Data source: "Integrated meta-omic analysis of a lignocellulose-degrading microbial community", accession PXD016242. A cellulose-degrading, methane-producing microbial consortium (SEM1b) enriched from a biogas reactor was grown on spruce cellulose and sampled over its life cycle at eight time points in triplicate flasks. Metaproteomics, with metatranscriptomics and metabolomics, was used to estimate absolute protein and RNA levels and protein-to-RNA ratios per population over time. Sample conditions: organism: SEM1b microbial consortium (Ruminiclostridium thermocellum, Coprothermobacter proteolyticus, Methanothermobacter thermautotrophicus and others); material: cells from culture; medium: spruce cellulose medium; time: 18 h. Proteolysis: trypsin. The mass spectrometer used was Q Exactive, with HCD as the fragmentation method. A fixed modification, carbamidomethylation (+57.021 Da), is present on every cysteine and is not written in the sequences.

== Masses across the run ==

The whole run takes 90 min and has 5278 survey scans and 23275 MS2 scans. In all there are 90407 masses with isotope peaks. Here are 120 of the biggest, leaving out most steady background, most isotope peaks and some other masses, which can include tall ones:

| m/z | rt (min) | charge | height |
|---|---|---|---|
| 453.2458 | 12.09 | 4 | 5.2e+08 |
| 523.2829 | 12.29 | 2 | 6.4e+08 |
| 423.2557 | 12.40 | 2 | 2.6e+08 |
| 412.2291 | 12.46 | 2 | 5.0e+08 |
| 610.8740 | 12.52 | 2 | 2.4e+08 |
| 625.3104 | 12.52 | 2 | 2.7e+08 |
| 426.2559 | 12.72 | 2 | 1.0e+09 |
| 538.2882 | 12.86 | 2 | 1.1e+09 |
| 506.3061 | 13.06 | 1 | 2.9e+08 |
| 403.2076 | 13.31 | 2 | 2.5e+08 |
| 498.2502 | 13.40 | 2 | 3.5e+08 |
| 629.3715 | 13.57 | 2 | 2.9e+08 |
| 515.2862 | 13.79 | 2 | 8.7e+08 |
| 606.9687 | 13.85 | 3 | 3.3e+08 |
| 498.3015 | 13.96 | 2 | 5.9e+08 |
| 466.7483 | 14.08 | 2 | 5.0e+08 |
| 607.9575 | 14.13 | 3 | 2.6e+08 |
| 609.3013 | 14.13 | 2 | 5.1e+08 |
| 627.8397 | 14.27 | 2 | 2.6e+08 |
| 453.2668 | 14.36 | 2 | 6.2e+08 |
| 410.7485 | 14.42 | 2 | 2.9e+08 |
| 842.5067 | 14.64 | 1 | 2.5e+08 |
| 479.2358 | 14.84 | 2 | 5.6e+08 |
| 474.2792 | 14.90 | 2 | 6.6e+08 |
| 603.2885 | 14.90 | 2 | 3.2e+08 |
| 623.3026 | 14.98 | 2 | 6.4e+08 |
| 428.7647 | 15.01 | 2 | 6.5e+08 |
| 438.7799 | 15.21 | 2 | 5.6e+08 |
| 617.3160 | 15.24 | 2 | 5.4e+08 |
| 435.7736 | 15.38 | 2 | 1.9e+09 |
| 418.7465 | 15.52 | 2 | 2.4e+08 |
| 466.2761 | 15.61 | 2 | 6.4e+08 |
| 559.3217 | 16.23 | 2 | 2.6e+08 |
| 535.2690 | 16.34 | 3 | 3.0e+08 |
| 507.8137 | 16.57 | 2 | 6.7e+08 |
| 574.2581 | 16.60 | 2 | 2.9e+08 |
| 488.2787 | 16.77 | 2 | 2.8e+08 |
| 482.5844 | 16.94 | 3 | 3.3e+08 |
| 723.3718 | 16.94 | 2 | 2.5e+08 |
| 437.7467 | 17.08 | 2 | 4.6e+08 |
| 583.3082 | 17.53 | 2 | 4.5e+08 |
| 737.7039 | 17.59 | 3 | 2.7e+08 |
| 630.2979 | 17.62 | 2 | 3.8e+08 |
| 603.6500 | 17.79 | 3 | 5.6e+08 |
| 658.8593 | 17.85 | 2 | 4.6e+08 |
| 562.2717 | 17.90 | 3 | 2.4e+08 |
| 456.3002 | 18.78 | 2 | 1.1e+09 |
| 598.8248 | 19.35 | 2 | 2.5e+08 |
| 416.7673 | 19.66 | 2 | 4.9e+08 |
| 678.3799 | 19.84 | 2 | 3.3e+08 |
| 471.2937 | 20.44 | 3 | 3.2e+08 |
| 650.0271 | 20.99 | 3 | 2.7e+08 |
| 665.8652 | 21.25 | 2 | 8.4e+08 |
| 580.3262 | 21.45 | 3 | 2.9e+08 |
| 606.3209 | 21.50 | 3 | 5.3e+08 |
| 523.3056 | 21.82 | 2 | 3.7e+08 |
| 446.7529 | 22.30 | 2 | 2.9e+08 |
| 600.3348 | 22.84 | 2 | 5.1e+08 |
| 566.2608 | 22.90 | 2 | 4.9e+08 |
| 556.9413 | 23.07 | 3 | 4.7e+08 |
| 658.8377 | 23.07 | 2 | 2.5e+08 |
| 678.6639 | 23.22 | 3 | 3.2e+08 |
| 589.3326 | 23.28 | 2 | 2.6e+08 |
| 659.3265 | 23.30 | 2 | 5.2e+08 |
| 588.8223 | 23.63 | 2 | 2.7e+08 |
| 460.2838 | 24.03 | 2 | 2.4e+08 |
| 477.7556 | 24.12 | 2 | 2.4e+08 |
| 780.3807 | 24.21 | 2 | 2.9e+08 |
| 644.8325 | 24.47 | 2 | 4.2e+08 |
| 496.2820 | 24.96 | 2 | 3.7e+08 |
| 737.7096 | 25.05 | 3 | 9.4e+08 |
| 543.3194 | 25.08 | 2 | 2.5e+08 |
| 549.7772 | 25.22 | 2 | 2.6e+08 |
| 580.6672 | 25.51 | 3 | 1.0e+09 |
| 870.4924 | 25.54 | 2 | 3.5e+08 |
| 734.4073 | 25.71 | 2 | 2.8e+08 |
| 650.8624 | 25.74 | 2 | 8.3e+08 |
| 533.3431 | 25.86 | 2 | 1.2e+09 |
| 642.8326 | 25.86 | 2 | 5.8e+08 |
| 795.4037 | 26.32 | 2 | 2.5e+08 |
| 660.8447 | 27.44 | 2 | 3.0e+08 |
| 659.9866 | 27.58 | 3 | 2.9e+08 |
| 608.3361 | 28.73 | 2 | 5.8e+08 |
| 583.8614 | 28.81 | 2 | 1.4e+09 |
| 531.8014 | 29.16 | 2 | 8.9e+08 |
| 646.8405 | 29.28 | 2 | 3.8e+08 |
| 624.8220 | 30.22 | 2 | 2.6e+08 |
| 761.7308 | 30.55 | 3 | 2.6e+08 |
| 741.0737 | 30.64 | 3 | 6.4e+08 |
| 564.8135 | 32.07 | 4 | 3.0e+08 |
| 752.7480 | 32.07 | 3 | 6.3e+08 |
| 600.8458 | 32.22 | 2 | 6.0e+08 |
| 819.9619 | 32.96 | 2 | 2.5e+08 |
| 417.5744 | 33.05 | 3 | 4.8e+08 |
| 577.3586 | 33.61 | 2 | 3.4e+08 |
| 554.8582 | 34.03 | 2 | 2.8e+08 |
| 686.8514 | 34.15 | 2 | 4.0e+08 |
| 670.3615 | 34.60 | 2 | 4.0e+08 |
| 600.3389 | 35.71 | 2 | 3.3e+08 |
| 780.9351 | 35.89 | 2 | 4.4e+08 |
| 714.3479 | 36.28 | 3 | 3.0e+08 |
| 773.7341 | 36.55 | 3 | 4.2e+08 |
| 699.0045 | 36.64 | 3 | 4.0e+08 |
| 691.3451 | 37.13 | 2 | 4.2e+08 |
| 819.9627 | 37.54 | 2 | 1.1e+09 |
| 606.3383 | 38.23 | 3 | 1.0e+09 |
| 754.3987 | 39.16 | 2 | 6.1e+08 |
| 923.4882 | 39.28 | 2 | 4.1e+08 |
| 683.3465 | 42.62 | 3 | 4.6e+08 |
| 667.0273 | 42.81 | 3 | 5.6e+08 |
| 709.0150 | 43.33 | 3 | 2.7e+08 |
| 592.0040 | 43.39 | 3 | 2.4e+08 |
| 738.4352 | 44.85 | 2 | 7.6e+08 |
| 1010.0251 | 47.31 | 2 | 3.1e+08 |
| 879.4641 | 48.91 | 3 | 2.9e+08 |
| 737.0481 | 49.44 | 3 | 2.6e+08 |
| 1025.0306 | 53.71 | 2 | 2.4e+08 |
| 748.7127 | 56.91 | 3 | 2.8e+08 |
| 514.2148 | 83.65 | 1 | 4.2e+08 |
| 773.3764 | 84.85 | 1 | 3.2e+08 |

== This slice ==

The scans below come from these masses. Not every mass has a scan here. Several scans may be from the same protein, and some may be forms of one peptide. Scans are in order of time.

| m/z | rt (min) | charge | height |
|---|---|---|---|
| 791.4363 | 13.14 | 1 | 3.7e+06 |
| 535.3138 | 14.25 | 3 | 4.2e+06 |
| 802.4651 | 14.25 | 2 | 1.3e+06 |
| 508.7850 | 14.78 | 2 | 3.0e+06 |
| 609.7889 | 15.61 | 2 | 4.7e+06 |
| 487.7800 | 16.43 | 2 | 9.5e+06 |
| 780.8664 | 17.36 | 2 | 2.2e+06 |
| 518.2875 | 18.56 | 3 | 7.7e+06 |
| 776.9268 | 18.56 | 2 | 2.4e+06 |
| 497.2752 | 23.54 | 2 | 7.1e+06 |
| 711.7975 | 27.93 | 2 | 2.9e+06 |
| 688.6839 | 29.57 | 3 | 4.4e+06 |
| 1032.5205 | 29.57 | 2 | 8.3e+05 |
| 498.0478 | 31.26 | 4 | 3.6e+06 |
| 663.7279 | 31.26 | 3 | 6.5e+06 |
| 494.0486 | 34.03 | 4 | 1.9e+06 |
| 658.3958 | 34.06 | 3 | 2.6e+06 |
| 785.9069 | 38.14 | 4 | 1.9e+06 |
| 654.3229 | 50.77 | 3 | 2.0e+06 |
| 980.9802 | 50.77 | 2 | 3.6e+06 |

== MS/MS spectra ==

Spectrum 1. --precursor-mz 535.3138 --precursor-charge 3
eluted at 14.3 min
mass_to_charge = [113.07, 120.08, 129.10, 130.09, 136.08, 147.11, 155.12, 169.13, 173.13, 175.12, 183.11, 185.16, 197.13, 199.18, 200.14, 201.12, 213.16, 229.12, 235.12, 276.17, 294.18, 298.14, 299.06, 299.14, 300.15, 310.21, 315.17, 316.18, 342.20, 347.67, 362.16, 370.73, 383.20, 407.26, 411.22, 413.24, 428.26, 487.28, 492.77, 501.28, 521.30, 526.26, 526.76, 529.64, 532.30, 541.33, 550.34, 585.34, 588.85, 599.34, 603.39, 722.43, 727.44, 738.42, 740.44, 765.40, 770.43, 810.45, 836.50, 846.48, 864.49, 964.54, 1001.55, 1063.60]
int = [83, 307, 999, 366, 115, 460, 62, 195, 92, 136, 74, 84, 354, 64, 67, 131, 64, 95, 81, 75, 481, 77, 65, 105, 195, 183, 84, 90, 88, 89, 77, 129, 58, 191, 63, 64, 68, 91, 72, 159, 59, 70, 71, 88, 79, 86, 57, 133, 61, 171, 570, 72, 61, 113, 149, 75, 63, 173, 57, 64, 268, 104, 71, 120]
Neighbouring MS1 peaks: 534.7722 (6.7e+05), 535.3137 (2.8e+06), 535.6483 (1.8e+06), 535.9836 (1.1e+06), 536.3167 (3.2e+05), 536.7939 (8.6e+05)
Marked peaks:
mz,ion
147.11,y1
294.18,y2
407.26,y3
603.39,y5
740.44,y6
370.73,y6 2+
964.54,y8
1063.60,y9
532.30,y9 2+
588.85,y10 2+
738.42,y13 2+
200.14,b2
315.17,b3
541.33,b5
727.44,b7
864.49,b8
1001.55,b9
501.28,b9 2+
599.34,b11 2+
129.10,y1-H2O
130.09,y1-NH3
276.17,y2-H2O
183.11,b2-NH3
298.14,b3-NH3
411.22,b4-NH3
846.48,b8-H2O
492.77,b9-NH3 2+
836.50,a8
529.64,p-NH3 3+
169.13,int(PV-CO)
185.16,int(IV-CO)
197.13,int(PV)
201.12,int(DL-CO)
213.16,int(IV)
229.12,int(DL)
235.12,int(HP)
300.15,int(ADL)
310.21,int(PVI)
342.20,int(DLI)
362.16,int(SHH)
413.24,int(ADLI)
120.08,immonium F
Peptide call: KADLIVSHHPVIFK, firm
Source protein: GTP cyclohydrolase 1 type 2 homolog (Cthe_0892, A3DDU7, Acetivibrio thermocellus)

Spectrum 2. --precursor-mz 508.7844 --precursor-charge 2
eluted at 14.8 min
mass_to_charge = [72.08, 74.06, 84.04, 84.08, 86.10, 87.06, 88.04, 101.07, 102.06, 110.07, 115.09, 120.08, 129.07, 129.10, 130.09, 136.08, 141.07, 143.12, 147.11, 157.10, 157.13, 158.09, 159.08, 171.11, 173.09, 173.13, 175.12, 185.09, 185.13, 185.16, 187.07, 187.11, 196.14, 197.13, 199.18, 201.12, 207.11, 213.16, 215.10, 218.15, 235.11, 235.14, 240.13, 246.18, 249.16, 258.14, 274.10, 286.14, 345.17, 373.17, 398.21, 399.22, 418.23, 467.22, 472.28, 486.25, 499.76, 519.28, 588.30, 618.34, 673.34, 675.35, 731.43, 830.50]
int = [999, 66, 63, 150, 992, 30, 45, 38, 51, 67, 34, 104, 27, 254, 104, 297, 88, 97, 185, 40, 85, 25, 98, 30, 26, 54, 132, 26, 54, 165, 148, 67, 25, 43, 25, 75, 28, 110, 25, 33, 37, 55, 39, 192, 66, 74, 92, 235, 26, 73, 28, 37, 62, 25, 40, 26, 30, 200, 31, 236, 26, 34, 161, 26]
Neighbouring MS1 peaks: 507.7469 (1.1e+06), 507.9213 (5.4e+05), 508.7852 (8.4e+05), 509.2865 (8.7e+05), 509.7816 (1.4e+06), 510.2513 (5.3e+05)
Marked peaks:
mz,ion
147.11,y1
246.18,y2
418.23,y4
519.28,y5
618.34,y6
731.43,y7
830.50,y8
187.07,b2
286.14,b3
399.22,b4
129.10,y1-H2O
130.09,y1-NH3
159.08,a2
258.14,a3
173.13,int(VT-CO)
185.16,int(VL-CO)
187.11,int(DV-CO)
201.12,int(VT)
213.16,int(VL)
215.10,int(DV)
274.10,int(TGD)
373.17,int(VTGD)
72.08,immonium V
74.06,immonium T
84.08,immonium K-NH3
86.10,immonium L/I
88.04,immonium D
Peptide call: ADVLVTGDVK, firm
Source protein: GTP cyclohydrolase 1 type 2 homolog (Cthe_0892, A3DDU7, Acetivibrio thermocellus)

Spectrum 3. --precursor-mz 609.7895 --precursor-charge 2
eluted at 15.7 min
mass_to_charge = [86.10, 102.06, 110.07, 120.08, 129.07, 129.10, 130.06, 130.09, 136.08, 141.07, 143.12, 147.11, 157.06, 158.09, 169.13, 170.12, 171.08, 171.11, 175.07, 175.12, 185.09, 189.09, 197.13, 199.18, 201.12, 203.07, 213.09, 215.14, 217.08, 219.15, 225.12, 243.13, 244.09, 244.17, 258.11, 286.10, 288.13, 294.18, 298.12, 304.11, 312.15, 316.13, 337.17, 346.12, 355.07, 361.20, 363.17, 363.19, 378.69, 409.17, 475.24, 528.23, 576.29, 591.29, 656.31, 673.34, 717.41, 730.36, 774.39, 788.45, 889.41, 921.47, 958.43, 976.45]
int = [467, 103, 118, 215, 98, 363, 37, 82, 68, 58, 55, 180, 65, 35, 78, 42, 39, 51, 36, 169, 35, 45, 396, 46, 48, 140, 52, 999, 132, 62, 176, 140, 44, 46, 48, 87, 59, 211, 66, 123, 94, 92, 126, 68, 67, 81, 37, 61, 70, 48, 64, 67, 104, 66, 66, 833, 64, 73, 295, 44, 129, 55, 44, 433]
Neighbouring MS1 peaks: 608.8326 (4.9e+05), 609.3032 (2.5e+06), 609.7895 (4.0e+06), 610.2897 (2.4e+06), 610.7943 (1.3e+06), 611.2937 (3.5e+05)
Marked peaks:
mz,ion
175.12,y1
361.20,y2
475.24,y3
576.29,y4
673.34,y5
337.17,y5 2+
774.39,y6
889.41,y7
976.45,y8
243.13,b2
158.09,y1-NH3
656.31,y5-NH3
378.69,y6-H2O 2+
958.43,y8-H2O
225.12,b2-H2O
312.15,b3-H2O
528.23,b5-H2O
102.06,a1
215.14,a2
175.07,int(SD-CO)
189.09,int(DT-CO)
201.12,int(LS)
203.07,int(SD)
217.08,int(DT)
286.10,int(SDT-H2O)
304.11,int(SDT)
86.10,immonium L/I
Peptide call: ELSDTPTNWR, firm
Source protein: Carbamoyl phosphate synthase small chain (carA, A3DGK9, Acetivibrio thermocellus)
Probably mixed in: AGDDAAGLAISEK (2+, m/z 609.30): b2 129.07, y1 147.11, b3 244.09, y3 363.19, y7 717.41, y8 788.45

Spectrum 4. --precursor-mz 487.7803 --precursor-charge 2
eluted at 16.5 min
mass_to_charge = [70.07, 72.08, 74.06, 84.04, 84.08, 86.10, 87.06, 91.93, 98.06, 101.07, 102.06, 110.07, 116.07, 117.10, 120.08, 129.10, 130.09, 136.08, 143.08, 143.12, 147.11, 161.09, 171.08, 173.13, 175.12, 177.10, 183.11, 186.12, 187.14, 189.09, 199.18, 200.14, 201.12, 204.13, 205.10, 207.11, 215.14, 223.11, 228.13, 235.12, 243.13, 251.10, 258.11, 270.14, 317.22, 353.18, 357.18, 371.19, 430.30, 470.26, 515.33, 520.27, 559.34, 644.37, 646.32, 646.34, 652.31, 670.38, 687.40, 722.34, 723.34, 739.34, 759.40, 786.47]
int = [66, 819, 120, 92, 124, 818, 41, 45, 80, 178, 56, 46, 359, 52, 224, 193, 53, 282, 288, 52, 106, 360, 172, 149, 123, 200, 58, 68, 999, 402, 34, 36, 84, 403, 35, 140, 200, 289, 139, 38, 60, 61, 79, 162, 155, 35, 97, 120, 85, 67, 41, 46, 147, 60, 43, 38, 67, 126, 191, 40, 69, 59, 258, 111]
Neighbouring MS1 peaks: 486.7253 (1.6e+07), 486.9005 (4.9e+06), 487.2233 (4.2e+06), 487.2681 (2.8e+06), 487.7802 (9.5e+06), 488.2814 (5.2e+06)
Marked peaks:
mz,ion
147.11,y1
204.13,y2
317.22,y3
430.30,y4
559.34,y5
687.40,y6
786.47,y7
189.09,b2
129.10,y1-H2O
130.09,y1-NH3
186.12,y2-H2O
670.38,y6-NH3
171.08,b2-H2O
270.14,b3-H2O
161.09,a2
173.13,int(TV-CO)
183.11,int(TV-H2O)
200.14,int(VQ-CO)
201.12,int(TV)
215.14,int(EL-CO)
228.13,int(VQ)
243.13,int(EL)
258.11,int(QE)
353.18,int(QEL-H2O)
357.18,int(VQE)
371.19,int(QEL)
470.26,int(VQEL)
72.08,immonium V
74.06,immonium T
84.04,immonium E-H2O
84.08,immonium K-NH3
86.10,immonium L/I
101.07,immonium Q
102.06,immonium E
Peptide call: STVQELIGK, firm
Source protein: Carbamoyl phosphate synthase small chain (carA, A3DGK9, Acetivibrio thermocellus)

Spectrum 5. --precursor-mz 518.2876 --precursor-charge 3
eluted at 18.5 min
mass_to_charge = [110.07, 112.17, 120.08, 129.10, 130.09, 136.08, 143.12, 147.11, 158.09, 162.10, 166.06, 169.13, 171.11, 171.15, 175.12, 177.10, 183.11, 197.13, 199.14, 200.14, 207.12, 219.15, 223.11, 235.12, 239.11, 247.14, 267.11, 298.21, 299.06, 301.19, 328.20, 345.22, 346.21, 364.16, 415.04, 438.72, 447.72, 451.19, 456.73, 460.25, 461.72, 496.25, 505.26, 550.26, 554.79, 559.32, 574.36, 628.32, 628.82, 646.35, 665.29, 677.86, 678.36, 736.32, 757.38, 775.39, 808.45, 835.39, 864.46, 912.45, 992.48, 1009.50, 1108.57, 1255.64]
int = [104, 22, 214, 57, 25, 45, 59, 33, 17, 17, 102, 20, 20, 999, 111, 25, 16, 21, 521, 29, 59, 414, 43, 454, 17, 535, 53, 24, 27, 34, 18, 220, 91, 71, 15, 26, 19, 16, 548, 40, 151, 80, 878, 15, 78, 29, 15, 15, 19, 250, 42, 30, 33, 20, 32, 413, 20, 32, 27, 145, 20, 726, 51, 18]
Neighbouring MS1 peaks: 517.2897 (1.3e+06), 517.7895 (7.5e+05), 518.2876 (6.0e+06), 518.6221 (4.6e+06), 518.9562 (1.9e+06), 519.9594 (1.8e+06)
Marked peaks:
mz,ion
175.12,y1
345.22,y3
460.25,y4
559.32,y5
646.35,y6
775.39,y7
912.45,y8
456.73,y8 2+
1009.50,y9
505.26,y9 2+
1108.57,y10
554.79,y10 2+
1255.64,y11
628.32,y11 2+
677.86,y12 2+
199.14,b2
298.21,b3
158.09,y1-NH3
328.20,y3-NH3
757.38,y7-H2O
447.72,y8-H2O 2+
992.48,y9-NH3
496.25,y9-H2O 2+
171.15,a2
143.12,int(AV-CO)
169.13,int(VP-CO)
171.11,int(AV)
197.13,int(VP)
207.12,int(PH-CO)
219.15,int(VF-CO)
235.12,int(PH)
239.11,int(HE-CO)
247.14,int(VF)
267.11,int(HE)
346.21,int(VVF)
364.16,int(PHE)
451.19,int(PHES)
550.26,int(PHESV)
665.29,int(PHESVD)
110.07,immonium H
120.08,immonium F
628.82,y11 2+ iso1
678.36,y12 2+ iso1
Peptide call: VVVFVPHESVDAVR, firm
Source protein: GTP cyclohydrolase 1 type 2 homolog (Cthe_0892, A3DDU7, Acetivibrio thermocellus)

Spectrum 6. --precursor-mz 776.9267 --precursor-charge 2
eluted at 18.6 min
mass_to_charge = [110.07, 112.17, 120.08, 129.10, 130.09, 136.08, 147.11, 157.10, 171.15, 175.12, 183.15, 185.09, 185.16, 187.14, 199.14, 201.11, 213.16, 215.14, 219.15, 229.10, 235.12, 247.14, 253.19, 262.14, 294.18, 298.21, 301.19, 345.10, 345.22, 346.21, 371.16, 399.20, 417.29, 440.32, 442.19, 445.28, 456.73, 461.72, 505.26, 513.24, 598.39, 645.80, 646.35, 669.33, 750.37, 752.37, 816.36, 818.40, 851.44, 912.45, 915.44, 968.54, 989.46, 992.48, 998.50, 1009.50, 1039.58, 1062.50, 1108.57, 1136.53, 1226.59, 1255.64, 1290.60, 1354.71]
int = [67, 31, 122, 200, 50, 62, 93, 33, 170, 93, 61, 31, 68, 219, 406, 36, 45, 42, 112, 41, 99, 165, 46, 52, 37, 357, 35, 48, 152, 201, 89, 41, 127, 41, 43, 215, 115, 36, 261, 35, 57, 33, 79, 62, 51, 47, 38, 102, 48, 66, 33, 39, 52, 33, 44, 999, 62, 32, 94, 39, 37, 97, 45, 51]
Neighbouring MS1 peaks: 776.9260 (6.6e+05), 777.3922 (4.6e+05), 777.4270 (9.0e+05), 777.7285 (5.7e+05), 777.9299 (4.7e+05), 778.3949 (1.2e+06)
The same neutral mass as scan 5, in a different charge state and at about the same time. Shared peaks include that scan's y3, y6, y8, y8 2+, y9, y9 2+, y10 and y11.
Marked peaks:
mz,ion
175.12,y1
345.22,y3
646.35,y6
912.45,y8
456.73,y8 2+
1009.50,y9
505.26,y9 2+
1108.57,y10
1255.64,y11
1354.71,y12
199.14,b2
298.21,b3
445.28,b4
992.48,y9-NH3
171.15,a2
417.29,a4
219.15,int(VF-CO)
235.12,int(PH)
247.14,int(VF)
346.21,int(VVF)
110.07,immonium H
120.08,immonium F
Peptide call: VVVFVPHESVDAVR, firm
Source protein: GTP cyclohydrolase 1 type 2 homolog (Cthe_0892, A3DDU7, Acetivibrio thermocellus)
Probably mixed in: KVVISAPSADAPMFVM[Oxidation]GVNHDK (3+, m/z 777.06): y1 147.11, y2 262.14, y3 399.20, b4 440.32, y4 513.24, b6 598.39, y6 669.33, y7 816.36, y8 915.44, b10 968.54, b11 1039.58, y9 1062.50, y11 1290.60

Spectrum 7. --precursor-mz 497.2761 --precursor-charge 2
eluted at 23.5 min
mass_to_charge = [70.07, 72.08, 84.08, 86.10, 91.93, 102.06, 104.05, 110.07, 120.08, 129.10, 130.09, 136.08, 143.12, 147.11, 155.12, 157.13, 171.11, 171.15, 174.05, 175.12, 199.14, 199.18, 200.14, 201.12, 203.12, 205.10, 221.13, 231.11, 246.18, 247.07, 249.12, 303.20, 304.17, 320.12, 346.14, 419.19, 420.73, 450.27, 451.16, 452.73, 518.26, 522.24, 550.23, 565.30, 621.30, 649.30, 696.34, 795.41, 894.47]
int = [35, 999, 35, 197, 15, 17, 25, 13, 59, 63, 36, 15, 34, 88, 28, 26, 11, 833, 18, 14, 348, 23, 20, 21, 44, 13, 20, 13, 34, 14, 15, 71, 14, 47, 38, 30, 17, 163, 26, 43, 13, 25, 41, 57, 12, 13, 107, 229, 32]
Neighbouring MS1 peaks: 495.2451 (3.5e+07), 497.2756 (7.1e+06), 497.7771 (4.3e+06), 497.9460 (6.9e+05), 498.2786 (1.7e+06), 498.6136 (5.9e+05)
Marked peaks:
mz,ion
147.11,y1
246.18,y2
303.20,y3
450.27,y4
565.30,y5
696.34,y6
795.41,y7
894.47,y8
199.14,b2
129.10,y1-H2O
130.09,y1-NH3
171.15,a2
203.12,int(VM-CO)
205.10,int(FG)
231.11,int(VM)
247.07,int(MD)
304.17,int(FGV)
320.12,int(DFG)
346.14,int(VMD)
419.19,int(DFGV)
451.16,int(MDFG)
72.08,immonium V
84.08,immonium K-NH3
104.05,immonium M
120.08,immonium F
Peptide call: VVVMDFGVK, firm
Source protein: Carbamoyl phosphate synthase small chain (carA, A3DGK9, Acetivibrio thermocellus)

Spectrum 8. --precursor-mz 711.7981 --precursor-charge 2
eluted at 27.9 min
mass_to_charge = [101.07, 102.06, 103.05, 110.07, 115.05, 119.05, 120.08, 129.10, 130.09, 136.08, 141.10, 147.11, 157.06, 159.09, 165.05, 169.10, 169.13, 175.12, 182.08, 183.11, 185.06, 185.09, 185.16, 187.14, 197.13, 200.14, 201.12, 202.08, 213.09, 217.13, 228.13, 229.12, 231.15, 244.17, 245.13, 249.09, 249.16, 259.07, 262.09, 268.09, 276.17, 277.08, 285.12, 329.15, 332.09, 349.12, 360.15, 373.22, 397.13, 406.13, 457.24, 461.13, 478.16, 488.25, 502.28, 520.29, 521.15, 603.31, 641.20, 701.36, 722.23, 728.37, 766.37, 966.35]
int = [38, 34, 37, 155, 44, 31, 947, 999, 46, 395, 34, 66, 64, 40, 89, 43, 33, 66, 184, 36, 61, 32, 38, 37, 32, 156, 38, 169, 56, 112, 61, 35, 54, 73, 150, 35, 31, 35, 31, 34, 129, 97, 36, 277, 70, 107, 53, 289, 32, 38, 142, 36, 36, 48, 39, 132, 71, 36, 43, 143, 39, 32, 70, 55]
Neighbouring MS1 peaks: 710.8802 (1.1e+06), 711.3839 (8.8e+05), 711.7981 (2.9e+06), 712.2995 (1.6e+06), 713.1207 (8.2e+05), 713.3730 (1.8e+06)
Marked peaks:
mz,ion
182.08,y1
329.15,y2
457.24,y3
701.36,y5
202.08,b2
349.12,b3
478.16,b4
722.23,b6
966.35,b8
185.06,b2-NH3
285.12,b3-CH4SO
332.09,b3-NH3
461.13,b4-NH3
360.15,int(DPF)
373.22,int(PFK)
406.13,int(M[Oxidation]EE)
488.25,int(DPFK)
520.29,int(PFKF)
521.15,int(M[Oxidation]EED)
102.06,immonium E
120.08,immonium F
136.08,immonium Y
Peptide call: SNM[Oxidation]EEDPFKFY, firm
Source protein: GTP cyclohydrolase 1 type 2 homolog (Cthe_0892, A3DDU7, Acetivibrio thermocellus)

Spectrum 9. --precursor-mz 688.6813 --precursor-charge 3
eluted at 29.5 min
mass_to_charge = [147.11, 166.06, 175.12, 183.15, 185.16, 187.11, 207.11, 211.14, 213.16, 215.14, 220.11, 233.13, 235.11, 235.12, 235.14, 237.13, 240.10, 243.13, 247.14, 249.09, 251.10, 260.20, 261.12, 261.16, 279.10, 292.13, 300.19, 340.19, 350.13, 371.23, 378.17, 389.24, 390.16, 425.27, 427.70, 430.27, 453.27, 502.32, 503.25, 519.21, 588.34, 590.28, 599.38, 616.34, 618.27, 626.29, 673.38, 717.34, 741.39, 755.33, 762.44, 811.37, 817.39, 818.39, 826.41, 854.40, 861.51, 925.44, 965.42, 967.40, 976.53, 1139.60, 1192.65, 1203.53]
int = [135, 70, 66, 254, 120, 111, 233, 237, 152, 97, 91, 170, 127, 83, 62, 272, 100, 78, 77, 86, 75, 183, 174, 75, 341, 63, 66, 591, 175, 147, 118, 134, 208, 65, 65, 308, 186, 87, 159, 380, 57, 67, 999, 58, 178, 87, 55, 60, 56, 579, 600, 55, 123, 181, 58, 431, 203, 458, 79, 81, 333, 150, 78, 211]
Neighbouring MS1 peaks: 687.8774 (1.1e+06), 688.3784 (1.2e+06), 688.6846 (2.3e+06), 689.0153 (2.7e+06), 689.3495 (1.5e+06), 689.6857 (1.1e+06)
Marked peaks:
mz,ion
147.11,y1
260.20,y2
389.24,y3
502.32,y4
599.38,y5
300.19,y5 2+
762.44,y6
861.51,y7
976.53,y8
1139.60,y9
237.13,b2
626.29,b5
755.33,b6
378.17,b6 2+
854.40,b7
427.70,b7 2+
925.44,b8
1203.53,b10
371.23,y3-H2O
826.41,a7
183.15,int(PL-CO)
207.11,int(AY-CO)
211.14,int(PL)
215.14,int(LE-CO)
233.13,int(PY-CO)
235.11,int(AY)
235.12,int(HP)
243.13,int(LE)
251.10,int(YD-CO)
261.12,int(PY)
279.10,int(YD)
340.19,int(PLE)
350.13,int(AYD)
390.16,int(PYE)
453.27,int(PLEI)
503.25,int(YPLE)
519.21,int(PYEE)
618.27,int(PYEEV)
Peptide call: VHPYEEVAYDVYPLEIK, firm
Source protein: GTP cyclohydrolase 1 type 2 homolog (Cthe_0892, A3DDU7, Acetivibrio thermocellus)

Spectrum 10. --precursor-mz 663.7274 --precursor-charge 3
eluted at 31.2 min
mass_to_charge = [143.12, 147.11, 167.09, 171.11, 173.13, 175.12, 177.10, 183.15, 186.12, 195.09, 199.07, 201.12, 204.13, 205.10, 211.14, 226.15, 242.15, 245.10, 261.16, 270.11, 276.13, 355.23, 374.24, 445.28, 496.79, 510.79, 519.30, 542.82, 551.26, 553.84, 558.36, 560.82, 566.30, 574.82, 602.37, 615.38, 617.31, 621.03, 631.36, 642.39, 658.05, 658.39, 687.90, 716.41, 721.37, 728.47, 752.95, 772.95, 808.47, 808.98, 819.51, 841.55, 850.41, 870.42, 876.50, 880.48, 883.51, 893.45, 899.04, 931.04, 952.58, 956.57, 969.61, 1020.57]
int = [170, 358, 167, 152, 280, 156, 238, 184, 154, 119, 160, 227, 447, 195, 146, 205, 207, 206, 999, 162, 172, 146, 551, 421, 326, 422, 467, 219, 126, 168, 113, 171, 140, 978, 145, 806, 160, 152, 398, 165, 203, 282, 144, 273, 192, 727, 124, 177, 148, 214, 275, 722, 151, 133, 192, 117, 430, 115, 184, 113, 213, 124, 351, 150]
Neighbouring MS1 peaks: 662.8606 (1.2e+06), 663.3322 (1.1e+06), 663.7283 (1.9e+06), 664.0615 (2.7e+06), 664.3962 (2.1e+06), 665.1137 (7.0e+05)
Marked peaks:
mz,ion
147.11,y1
204.13,y2
261.16,y3
374.24,y4
445.28,y5
558.36,y6
615.38,y7
728.47,y8
841.55,y9
969.61,y10
553.84,y11 2+
931.04,y19 2+
621.03,y19 3+
226.15,b2
883.51,b9
1020.57,b10
510.79,b10 2+
574.82,b11 2+
631.36,b12 2+
687.90,b13 2+
716.41,b14 2+
772.95,b15 2+
808.47,b16 2+
186.12,y2-H2O
952.58,y10-NH3
899.04,y19-CH4SO 2+
819.51,b9-CH4SO
956.57,b10-CH4SO
566.30,b11-NH3 2+
642.39,p-CH4SO 3+
658.05,p-NH3 3+
143.12,int(LG-CO)
167.09,int(GH-CO)
171.11,int(LG)
195.09,int(GH)
242.15,int(QL)
245.10,int(PM[Oxidation])
355.23,int(QLL)
658.39,p-NH3 3+ iso1
Peptide call: KPM[Oxidation]LGIGLGHQLLGLALGGK, firm
Source protein: Carbamoyl phosphate synthase small chain (carA, A3DGK9, Acetivibrio thermocellus)

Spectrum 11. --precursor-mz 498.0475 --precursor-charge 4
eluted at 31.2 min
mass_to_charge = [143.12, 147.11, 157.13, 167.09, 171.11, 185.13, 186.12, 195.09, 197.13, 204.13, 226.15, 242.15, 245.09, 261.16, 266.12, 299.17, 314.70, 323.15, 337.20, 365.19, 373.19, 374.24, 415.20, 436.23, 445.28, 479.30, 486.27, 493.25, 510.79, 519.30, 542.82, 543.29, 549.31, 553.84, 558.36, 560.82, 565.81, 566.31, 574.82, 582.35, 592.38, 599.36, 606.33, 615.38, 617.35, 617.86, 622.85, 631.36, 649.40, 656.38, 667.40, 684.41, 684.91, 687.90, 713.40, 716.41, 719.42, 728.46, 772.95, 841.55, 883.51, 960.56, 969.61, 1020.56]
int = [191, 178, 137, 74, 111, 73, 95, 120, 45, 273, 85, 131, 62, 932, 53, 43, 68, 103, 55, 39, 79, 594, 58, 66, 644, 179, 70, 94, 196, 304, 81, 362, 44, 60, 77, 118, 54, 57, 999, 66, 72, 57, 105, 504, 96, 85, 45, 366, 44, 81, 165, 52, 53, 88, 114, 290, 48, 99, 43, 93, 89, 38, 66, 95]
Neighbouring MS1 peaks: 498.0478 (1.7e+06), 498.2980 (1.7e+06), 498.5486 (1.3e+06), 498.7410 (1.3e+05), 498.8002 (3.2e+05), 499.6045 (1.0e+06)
The same neutral mass as scan 10, in a different charge state and at about the same time. Recurring here: scan 10's y4, y5, y6, y7, y8, y9, y10 and y11 2+.
Marked peaks:
mz,ion
147.11,y1
204.13,y2
261.16,y3
374.24,y4
445.28,y5
558.36,y6
615.38,y7
728.46,y8
841.55,y9
969.61,y10
553.84,y11 2+
582.35,y12 2+
667.40,y14 2+
226.15,b2
373.19,b3
486.27,b4
543.29,b5
656.38,b6
713.40,b7
883.51,b9
1020.56,b10
510.79,b10 2+
574.82,b11 2+
631.36,b12 2+
687.90,b13 2+
716.41,b14 2+
772.95,b15 2+
186.12,y2-H2O
479.30,b5-CH4SO
592.38,b6-CH4SO
649.40,b7-CH4SO
565.81,b11-H2O 2+
566.31,b11-NH3 2+
622.85,b12-NH3 2+
143.12,int(LG-CO)
157.13,int(LA-CO)
167.09,int(GH-CO)
171.11,int(LG)
185.13,int(LA)
195.09,int(GH)
242.15,int(QL)
245.09,int(PM[Oxidation])
266.12,int(HQ)
299.17,int(ALGG)
323.15,int(GHQ)
365.19,int(GLGH)
415.20,int(PM[Oxidation]LG)
436.23,int(LGHQ)
Peptide call: KPM[Oxidation]LGIGLGHQLLGLALGGK, firm
Source protein: Carbamoyl phosphate synthase small chain (carA, A3DGK9, Acetivibrio thermocellus)

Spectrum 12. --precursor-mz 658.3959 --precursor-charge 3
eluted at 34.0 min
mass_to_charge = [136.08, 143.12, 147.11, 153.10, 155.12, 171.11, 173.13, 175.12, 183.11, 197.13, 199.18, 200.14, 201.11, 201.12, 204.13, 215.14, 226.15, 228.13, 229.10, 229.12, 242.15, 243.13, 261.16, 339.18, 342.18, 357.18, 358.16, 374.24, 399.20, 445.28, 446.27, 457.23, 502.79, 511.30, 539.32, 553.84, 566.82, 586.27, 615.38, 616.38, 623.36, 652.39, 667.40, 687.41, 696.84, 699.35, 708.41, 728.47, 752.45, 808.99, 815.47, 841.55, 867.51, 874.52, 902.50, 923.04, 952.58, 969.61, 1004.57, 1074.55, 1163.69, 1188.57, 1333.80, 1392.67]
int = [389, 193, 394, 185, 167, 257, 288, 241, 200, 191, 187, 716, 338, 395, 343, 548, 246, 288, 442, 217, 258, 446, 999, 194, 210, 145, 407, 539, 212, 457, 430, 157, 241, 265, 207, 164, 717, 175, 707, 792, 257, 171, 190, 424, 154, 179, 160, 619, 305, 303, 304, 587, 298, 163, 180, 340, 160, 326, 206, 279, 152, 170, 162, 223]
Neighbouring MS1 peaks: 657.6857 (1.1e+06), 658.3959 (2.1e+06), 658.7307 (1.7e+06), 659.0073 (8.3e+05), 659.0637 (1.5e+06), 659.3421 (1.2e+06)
Relative to scan 10, this peptide measures about 15.99 Da lighter. The peaks in common include scan 10's y3, y4, y5, y7, y8, y9, y10 and y11 2+. Moved by the same mass, divided by the ion's charge: that scan's b9 to 867.51, b10 to 1004.57, b10 2+ to 502.79, b11 2+ to 566.82, b12 2+ to 623.36.
Marked peaks:
mz,ion
147.11,y1
204.13,y2
261.16,y3
374.24,y4
445.28,y5
615.38,y7
728.47,y8
841.55,y9
969.61,y10
553.84,y11 2+
1163.69,y12
1333.80,y14
667.40,y14 2+
752.45,y16 2+
808.99,y17 2+
874.52,y18 2+
923.04,y19 2+
226.15,b2
867.51,b9
1004.57,b10
502.79,b10 2+
566.82,b11 2+
623.36,b12 2+
708.41,b14 2+
952.58,y10-NH3
339.18,b3-H2O
652.39,p-H2O 3+
143.12,int(LG-CO)
171.11,int(LG)
201.11,int(PM-CO)
229.10,int(PM)
242.15,int(QL)
342.18,int(PML)
399.20,int(PMLG)
Peptide call: KPMLGIGLGHQLLGLALGGK, firm
Source protein: Carbamoyl phosphate synthase small chain (carA, A3DGK9, Acetivibrio thermocellus)
Probably mixed in: NIEILGFEEDYITYKK (3+, m/z 659.01): b2 228.13, b3 357.18, y4 539.32, y6 815.47, y9 1188.57, y11 1392.67

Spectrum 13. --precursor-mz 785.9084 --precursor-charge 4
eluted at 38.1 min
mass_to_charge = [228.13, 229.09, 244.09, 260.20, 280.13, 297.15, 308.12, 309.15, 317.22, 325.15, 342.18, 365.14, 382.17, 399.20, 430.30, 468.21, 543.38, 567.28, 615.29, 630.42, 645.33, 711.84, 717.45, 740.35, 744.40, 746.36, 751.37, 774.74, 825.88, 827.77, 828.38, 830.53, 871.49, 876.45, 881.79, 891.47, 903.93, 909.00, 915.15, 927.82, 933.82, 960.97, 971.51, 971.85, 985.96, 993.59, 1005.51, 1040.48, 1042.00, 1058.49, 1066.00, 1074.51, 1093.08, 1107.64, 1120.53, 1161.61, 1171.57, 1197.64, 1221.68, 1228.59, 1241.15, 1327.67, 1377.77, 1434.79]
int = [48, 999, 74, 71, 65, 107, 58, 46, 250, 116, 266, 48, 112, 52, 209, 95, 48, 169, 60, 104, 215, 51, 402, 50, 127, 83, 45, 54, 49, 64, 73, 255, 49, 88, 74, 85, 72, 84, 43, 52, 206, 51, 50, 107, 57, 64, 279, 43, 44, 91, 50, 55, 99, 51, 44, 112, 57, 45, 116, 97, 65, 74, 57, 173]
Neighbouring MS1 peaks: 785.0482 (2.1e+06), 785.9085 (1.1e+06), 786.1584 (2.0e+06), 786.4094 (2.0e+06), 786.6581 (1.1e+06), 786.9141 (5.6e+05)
Marked peaks:
mz,ion
260.20,y2
317.22,y3
430.30,y4
543.38,y5
630.42,y6
717.45,y7
830.53,y8
993.59,y9
1107.64,y10
1221.68,y11
1377.77,y13
1434.79,y14
871.49,y17 2+
1093.08,y21 2+
1161.61,y22 2+
774.74,y22 3+
881.79,y25 3+
933.82,y27 3+
971.51,y28 3+
229.09,b2
342.18,b3
399.20,b4
1074.51,b21 2+
325.15,b3-NH3
382.17,b4-NH3
1040.48,b10-NH3
1066.00,b21-NH3 2+
228.13,int(NI)
971.85,y28 3+ iso1
Peptide call: NNIGVYSAHTNLDVAHGGVNNYLSSILGLK, firm
Source protein: GTP cyclohydrolase 1 type 2 homolog (Cthe_0892, A3DDU7, Acetivibrio thermocellus)

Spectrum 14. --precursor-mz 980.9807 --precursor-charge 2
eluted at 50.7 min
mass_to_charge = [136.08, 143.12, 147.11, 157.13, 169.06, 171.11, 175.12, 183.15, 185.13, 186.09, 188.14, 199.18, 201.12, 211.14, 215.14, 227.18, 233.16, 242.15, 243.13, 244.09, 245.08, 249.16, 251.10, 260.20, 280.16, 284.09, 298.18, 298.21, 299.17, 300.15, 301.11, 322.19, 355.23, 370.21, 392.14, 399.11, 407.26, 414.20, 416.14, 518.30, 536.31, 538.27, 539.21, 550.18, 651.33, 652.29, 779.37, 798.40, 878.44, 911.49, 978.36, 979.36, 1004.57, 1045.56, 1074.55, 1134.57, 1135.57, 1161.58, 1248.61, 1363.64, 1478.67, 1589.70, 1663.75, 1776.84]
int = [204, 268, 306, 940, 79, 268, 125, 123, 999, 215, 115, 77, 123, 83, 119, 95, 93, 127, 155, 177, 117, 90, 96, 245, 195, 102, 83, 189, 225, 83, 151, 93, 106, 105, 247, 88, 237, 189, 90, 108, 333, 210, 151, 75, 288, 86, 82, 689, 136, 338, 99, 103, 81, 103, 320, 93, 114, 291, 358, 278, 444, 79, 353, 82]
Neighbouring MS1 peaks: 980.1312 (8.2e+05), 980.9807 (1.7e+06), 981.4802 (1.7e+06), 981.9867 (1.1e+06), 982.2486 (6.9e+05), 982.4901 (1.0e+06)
Marked peaks:
mz,ion
147.11,y1
260.20,y2
407.26,y3
536.31,y4
651.33,y5
798.40,y6
911.49,y7
1074.55,y8
1161.58,y9
1248.61,y10
1363.64,y11
1478.67,y12
1663.75,y14
1776.84,y15
185.13,b2
298.21,b3
355.23,b4
518.30,y4-H2O
1589.70,y13-NH3
157.13,a2
143.12,int(LG-CO)
171.11,int(LG)
186.09,int(GQ)
199.18,int(IL-CO)
227.18,int(IL)
244.09,int(QD)
245.08,int(DE)
251.10,int(SY)
299.17,int(LGQ)
301.11,int(GQD)
392.14,int(FDE)
414.20,int(LGQD)
416.14,int(GQDD)
539.21,int(FDEF)
136.08,immonium Y
Peptide call: AILGQDDSSYIFDEFIK, firm
Source protein: Carbamoyl phosphate synthase small chain (carA, A3DGK9, Acetivibrio thermocellus)

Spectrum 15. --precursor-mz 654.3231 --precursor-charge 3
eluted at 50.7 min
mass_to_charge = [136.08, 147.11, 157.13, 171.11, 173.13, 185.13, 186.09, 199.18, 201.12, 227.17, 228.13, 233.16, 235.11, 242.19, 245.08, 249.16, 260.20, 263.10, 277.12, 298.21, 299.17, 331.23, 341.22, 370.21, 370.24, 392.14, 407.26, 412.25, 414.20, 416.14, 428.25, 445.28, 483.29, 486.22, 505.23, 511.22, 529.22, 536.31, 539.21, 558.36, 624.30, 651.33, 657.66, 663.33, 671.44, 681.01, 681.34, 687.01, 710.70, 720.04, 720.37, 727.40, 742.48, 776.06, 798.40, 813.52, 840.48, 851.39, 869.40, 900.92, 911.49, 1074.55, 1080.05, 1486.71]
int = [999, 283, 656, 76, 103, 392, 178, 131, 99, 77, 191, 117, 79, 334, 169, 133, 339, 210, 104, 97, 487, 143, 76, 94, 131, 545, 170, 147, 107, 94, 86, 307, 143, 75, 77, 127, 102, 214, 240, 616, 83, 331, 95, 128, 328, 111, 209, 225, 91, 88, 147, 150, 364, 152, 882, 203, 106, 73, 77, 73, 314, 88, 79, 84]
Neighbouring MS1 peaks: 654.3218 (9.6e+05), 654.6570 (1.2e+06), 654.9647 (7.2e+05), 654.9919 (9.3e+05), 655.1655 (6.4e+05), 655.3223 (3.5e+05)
Same neutral mass as scan 14, in a different charge state and at about the same time. The peaks in common include that scan's y1, y2, y3, y4, y5, y6, y7 and y8.
Marked peaks:
mz,ion
147.11,y1
260.20,y2
407.26,y3
536.31,y4
651.33,y5
798.40,y6
911.49,y7
1074.55,y8
185.13,b2
298.21,b3
483.29,b5
242.19,y2-H2O
869.40,b9-H2O
157.13,a2
299.17,int(LGQ)
392.14,int(FDE)
412.25,int(ILGQ)
414.20,int(LGQD)
416.14,int(GQDD)
539.21,int(FDEF)
136.08,immonium Y
Peptide call: AILGQDDSSYIFDEFIK, firm
Source protein: Carbamoyl phosphate synthase small chain (carA, A3DGK9, Acetivibrio thermocellus)

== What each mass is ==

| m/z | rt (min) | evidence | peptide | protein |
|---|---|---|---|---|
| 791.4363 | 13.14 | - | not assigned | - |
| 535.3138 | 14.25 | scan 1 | KADLIVSHHPVIFK | GTP cyclohydrolase 1 type 2 homolog (A3DDU7) |
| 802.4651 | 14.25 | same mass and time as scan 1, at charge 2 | KADLIVSHHPVIFK | GTP cyclohydrolase 1 type 2 homolog (A3DDU7) |
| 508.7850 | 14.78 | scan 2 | ADVLVTGDVK | GTP cyclohydrolase 1 type 2 homolog (A3DDU7) |
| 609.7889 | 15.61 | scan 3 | ELSDTPTNWR | carA |
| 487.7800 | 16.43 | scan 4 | STVQELIGK | carA |
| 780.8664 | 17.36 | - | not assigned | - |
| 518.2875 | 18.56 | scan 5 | VVVFVPHESVDAVR | GTP cyclohydrolase 1 type 2 homolog (A3DDU7) |
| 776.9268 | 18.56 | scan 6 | VVVFVPHESVDAVR | GTP cyclohydrolase 1 type 2 homolog (A3DDU7) |
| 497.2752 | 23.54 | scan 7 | VVVMDFGVK | carA |
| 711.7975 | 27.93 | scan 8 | SNM[Oxidation]EEDPFKFY | GTP cyclohydrolase 1 type 2 homolog (A3DDU7) |
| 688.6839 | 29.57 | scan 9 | VHPYEEVAYDVYPLEIK | GTP cyclohydrolase 1 type 2 homolog (A3DDU7) |
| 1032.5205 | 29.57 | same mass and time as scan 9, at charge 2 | VHPYEEVAYDVYPLEIK | GTP cyclohydrolase 1 type 2 homolog (A3DDU7) |
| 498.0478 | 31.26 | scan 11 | KPM[Oxidation]LGIGLGHQLLGLALGGK | carA |
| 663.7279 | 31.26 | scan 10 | KPM[Oxidation]LGIGLGHQLLGLALGGK | carA |
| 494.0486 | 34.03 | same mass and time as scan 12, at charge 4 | KPMLGIGLGHQLLGLALGGK | carA |
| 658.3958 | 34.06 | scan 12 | KPMLGIGLGHQLLGLALGGK | carA |
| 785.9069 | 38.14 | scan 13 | NNIGVYSAHTNLDVAHGGVNNYLSSILGLK | GTP cyclohydrolase 1 type 2 homolog (A3DDU7) |
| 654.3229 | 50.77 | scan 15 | AILGQDDSSYIFDEFIK | carA |
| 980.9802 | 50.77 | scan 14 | AILGQDDSSYIFDEFIK | carA |

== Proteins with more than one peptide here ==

- Scans 1, 2, 5, 6, 8, 9 and 13: 6 peptides of GTP cyclohydrolase 1 type 2 homolog (Cthe_0892, A3DDU7, Acetivibrio thermocellus). These scans cover residues 59-72, 93-122, 138-151, 221-237, 303-312 and 358-368 of its 368 residues.
- Scans 3, 4, 7, 10, 11, 12, 14 and 15: 5 peptides of Carbamoyl phosphate synthase small chain (carA, A3DGK9, Acetivibrio thermocellus). These scans cover residues 82-91, 173-181, 232-260 and 333-349 of its 354 residues.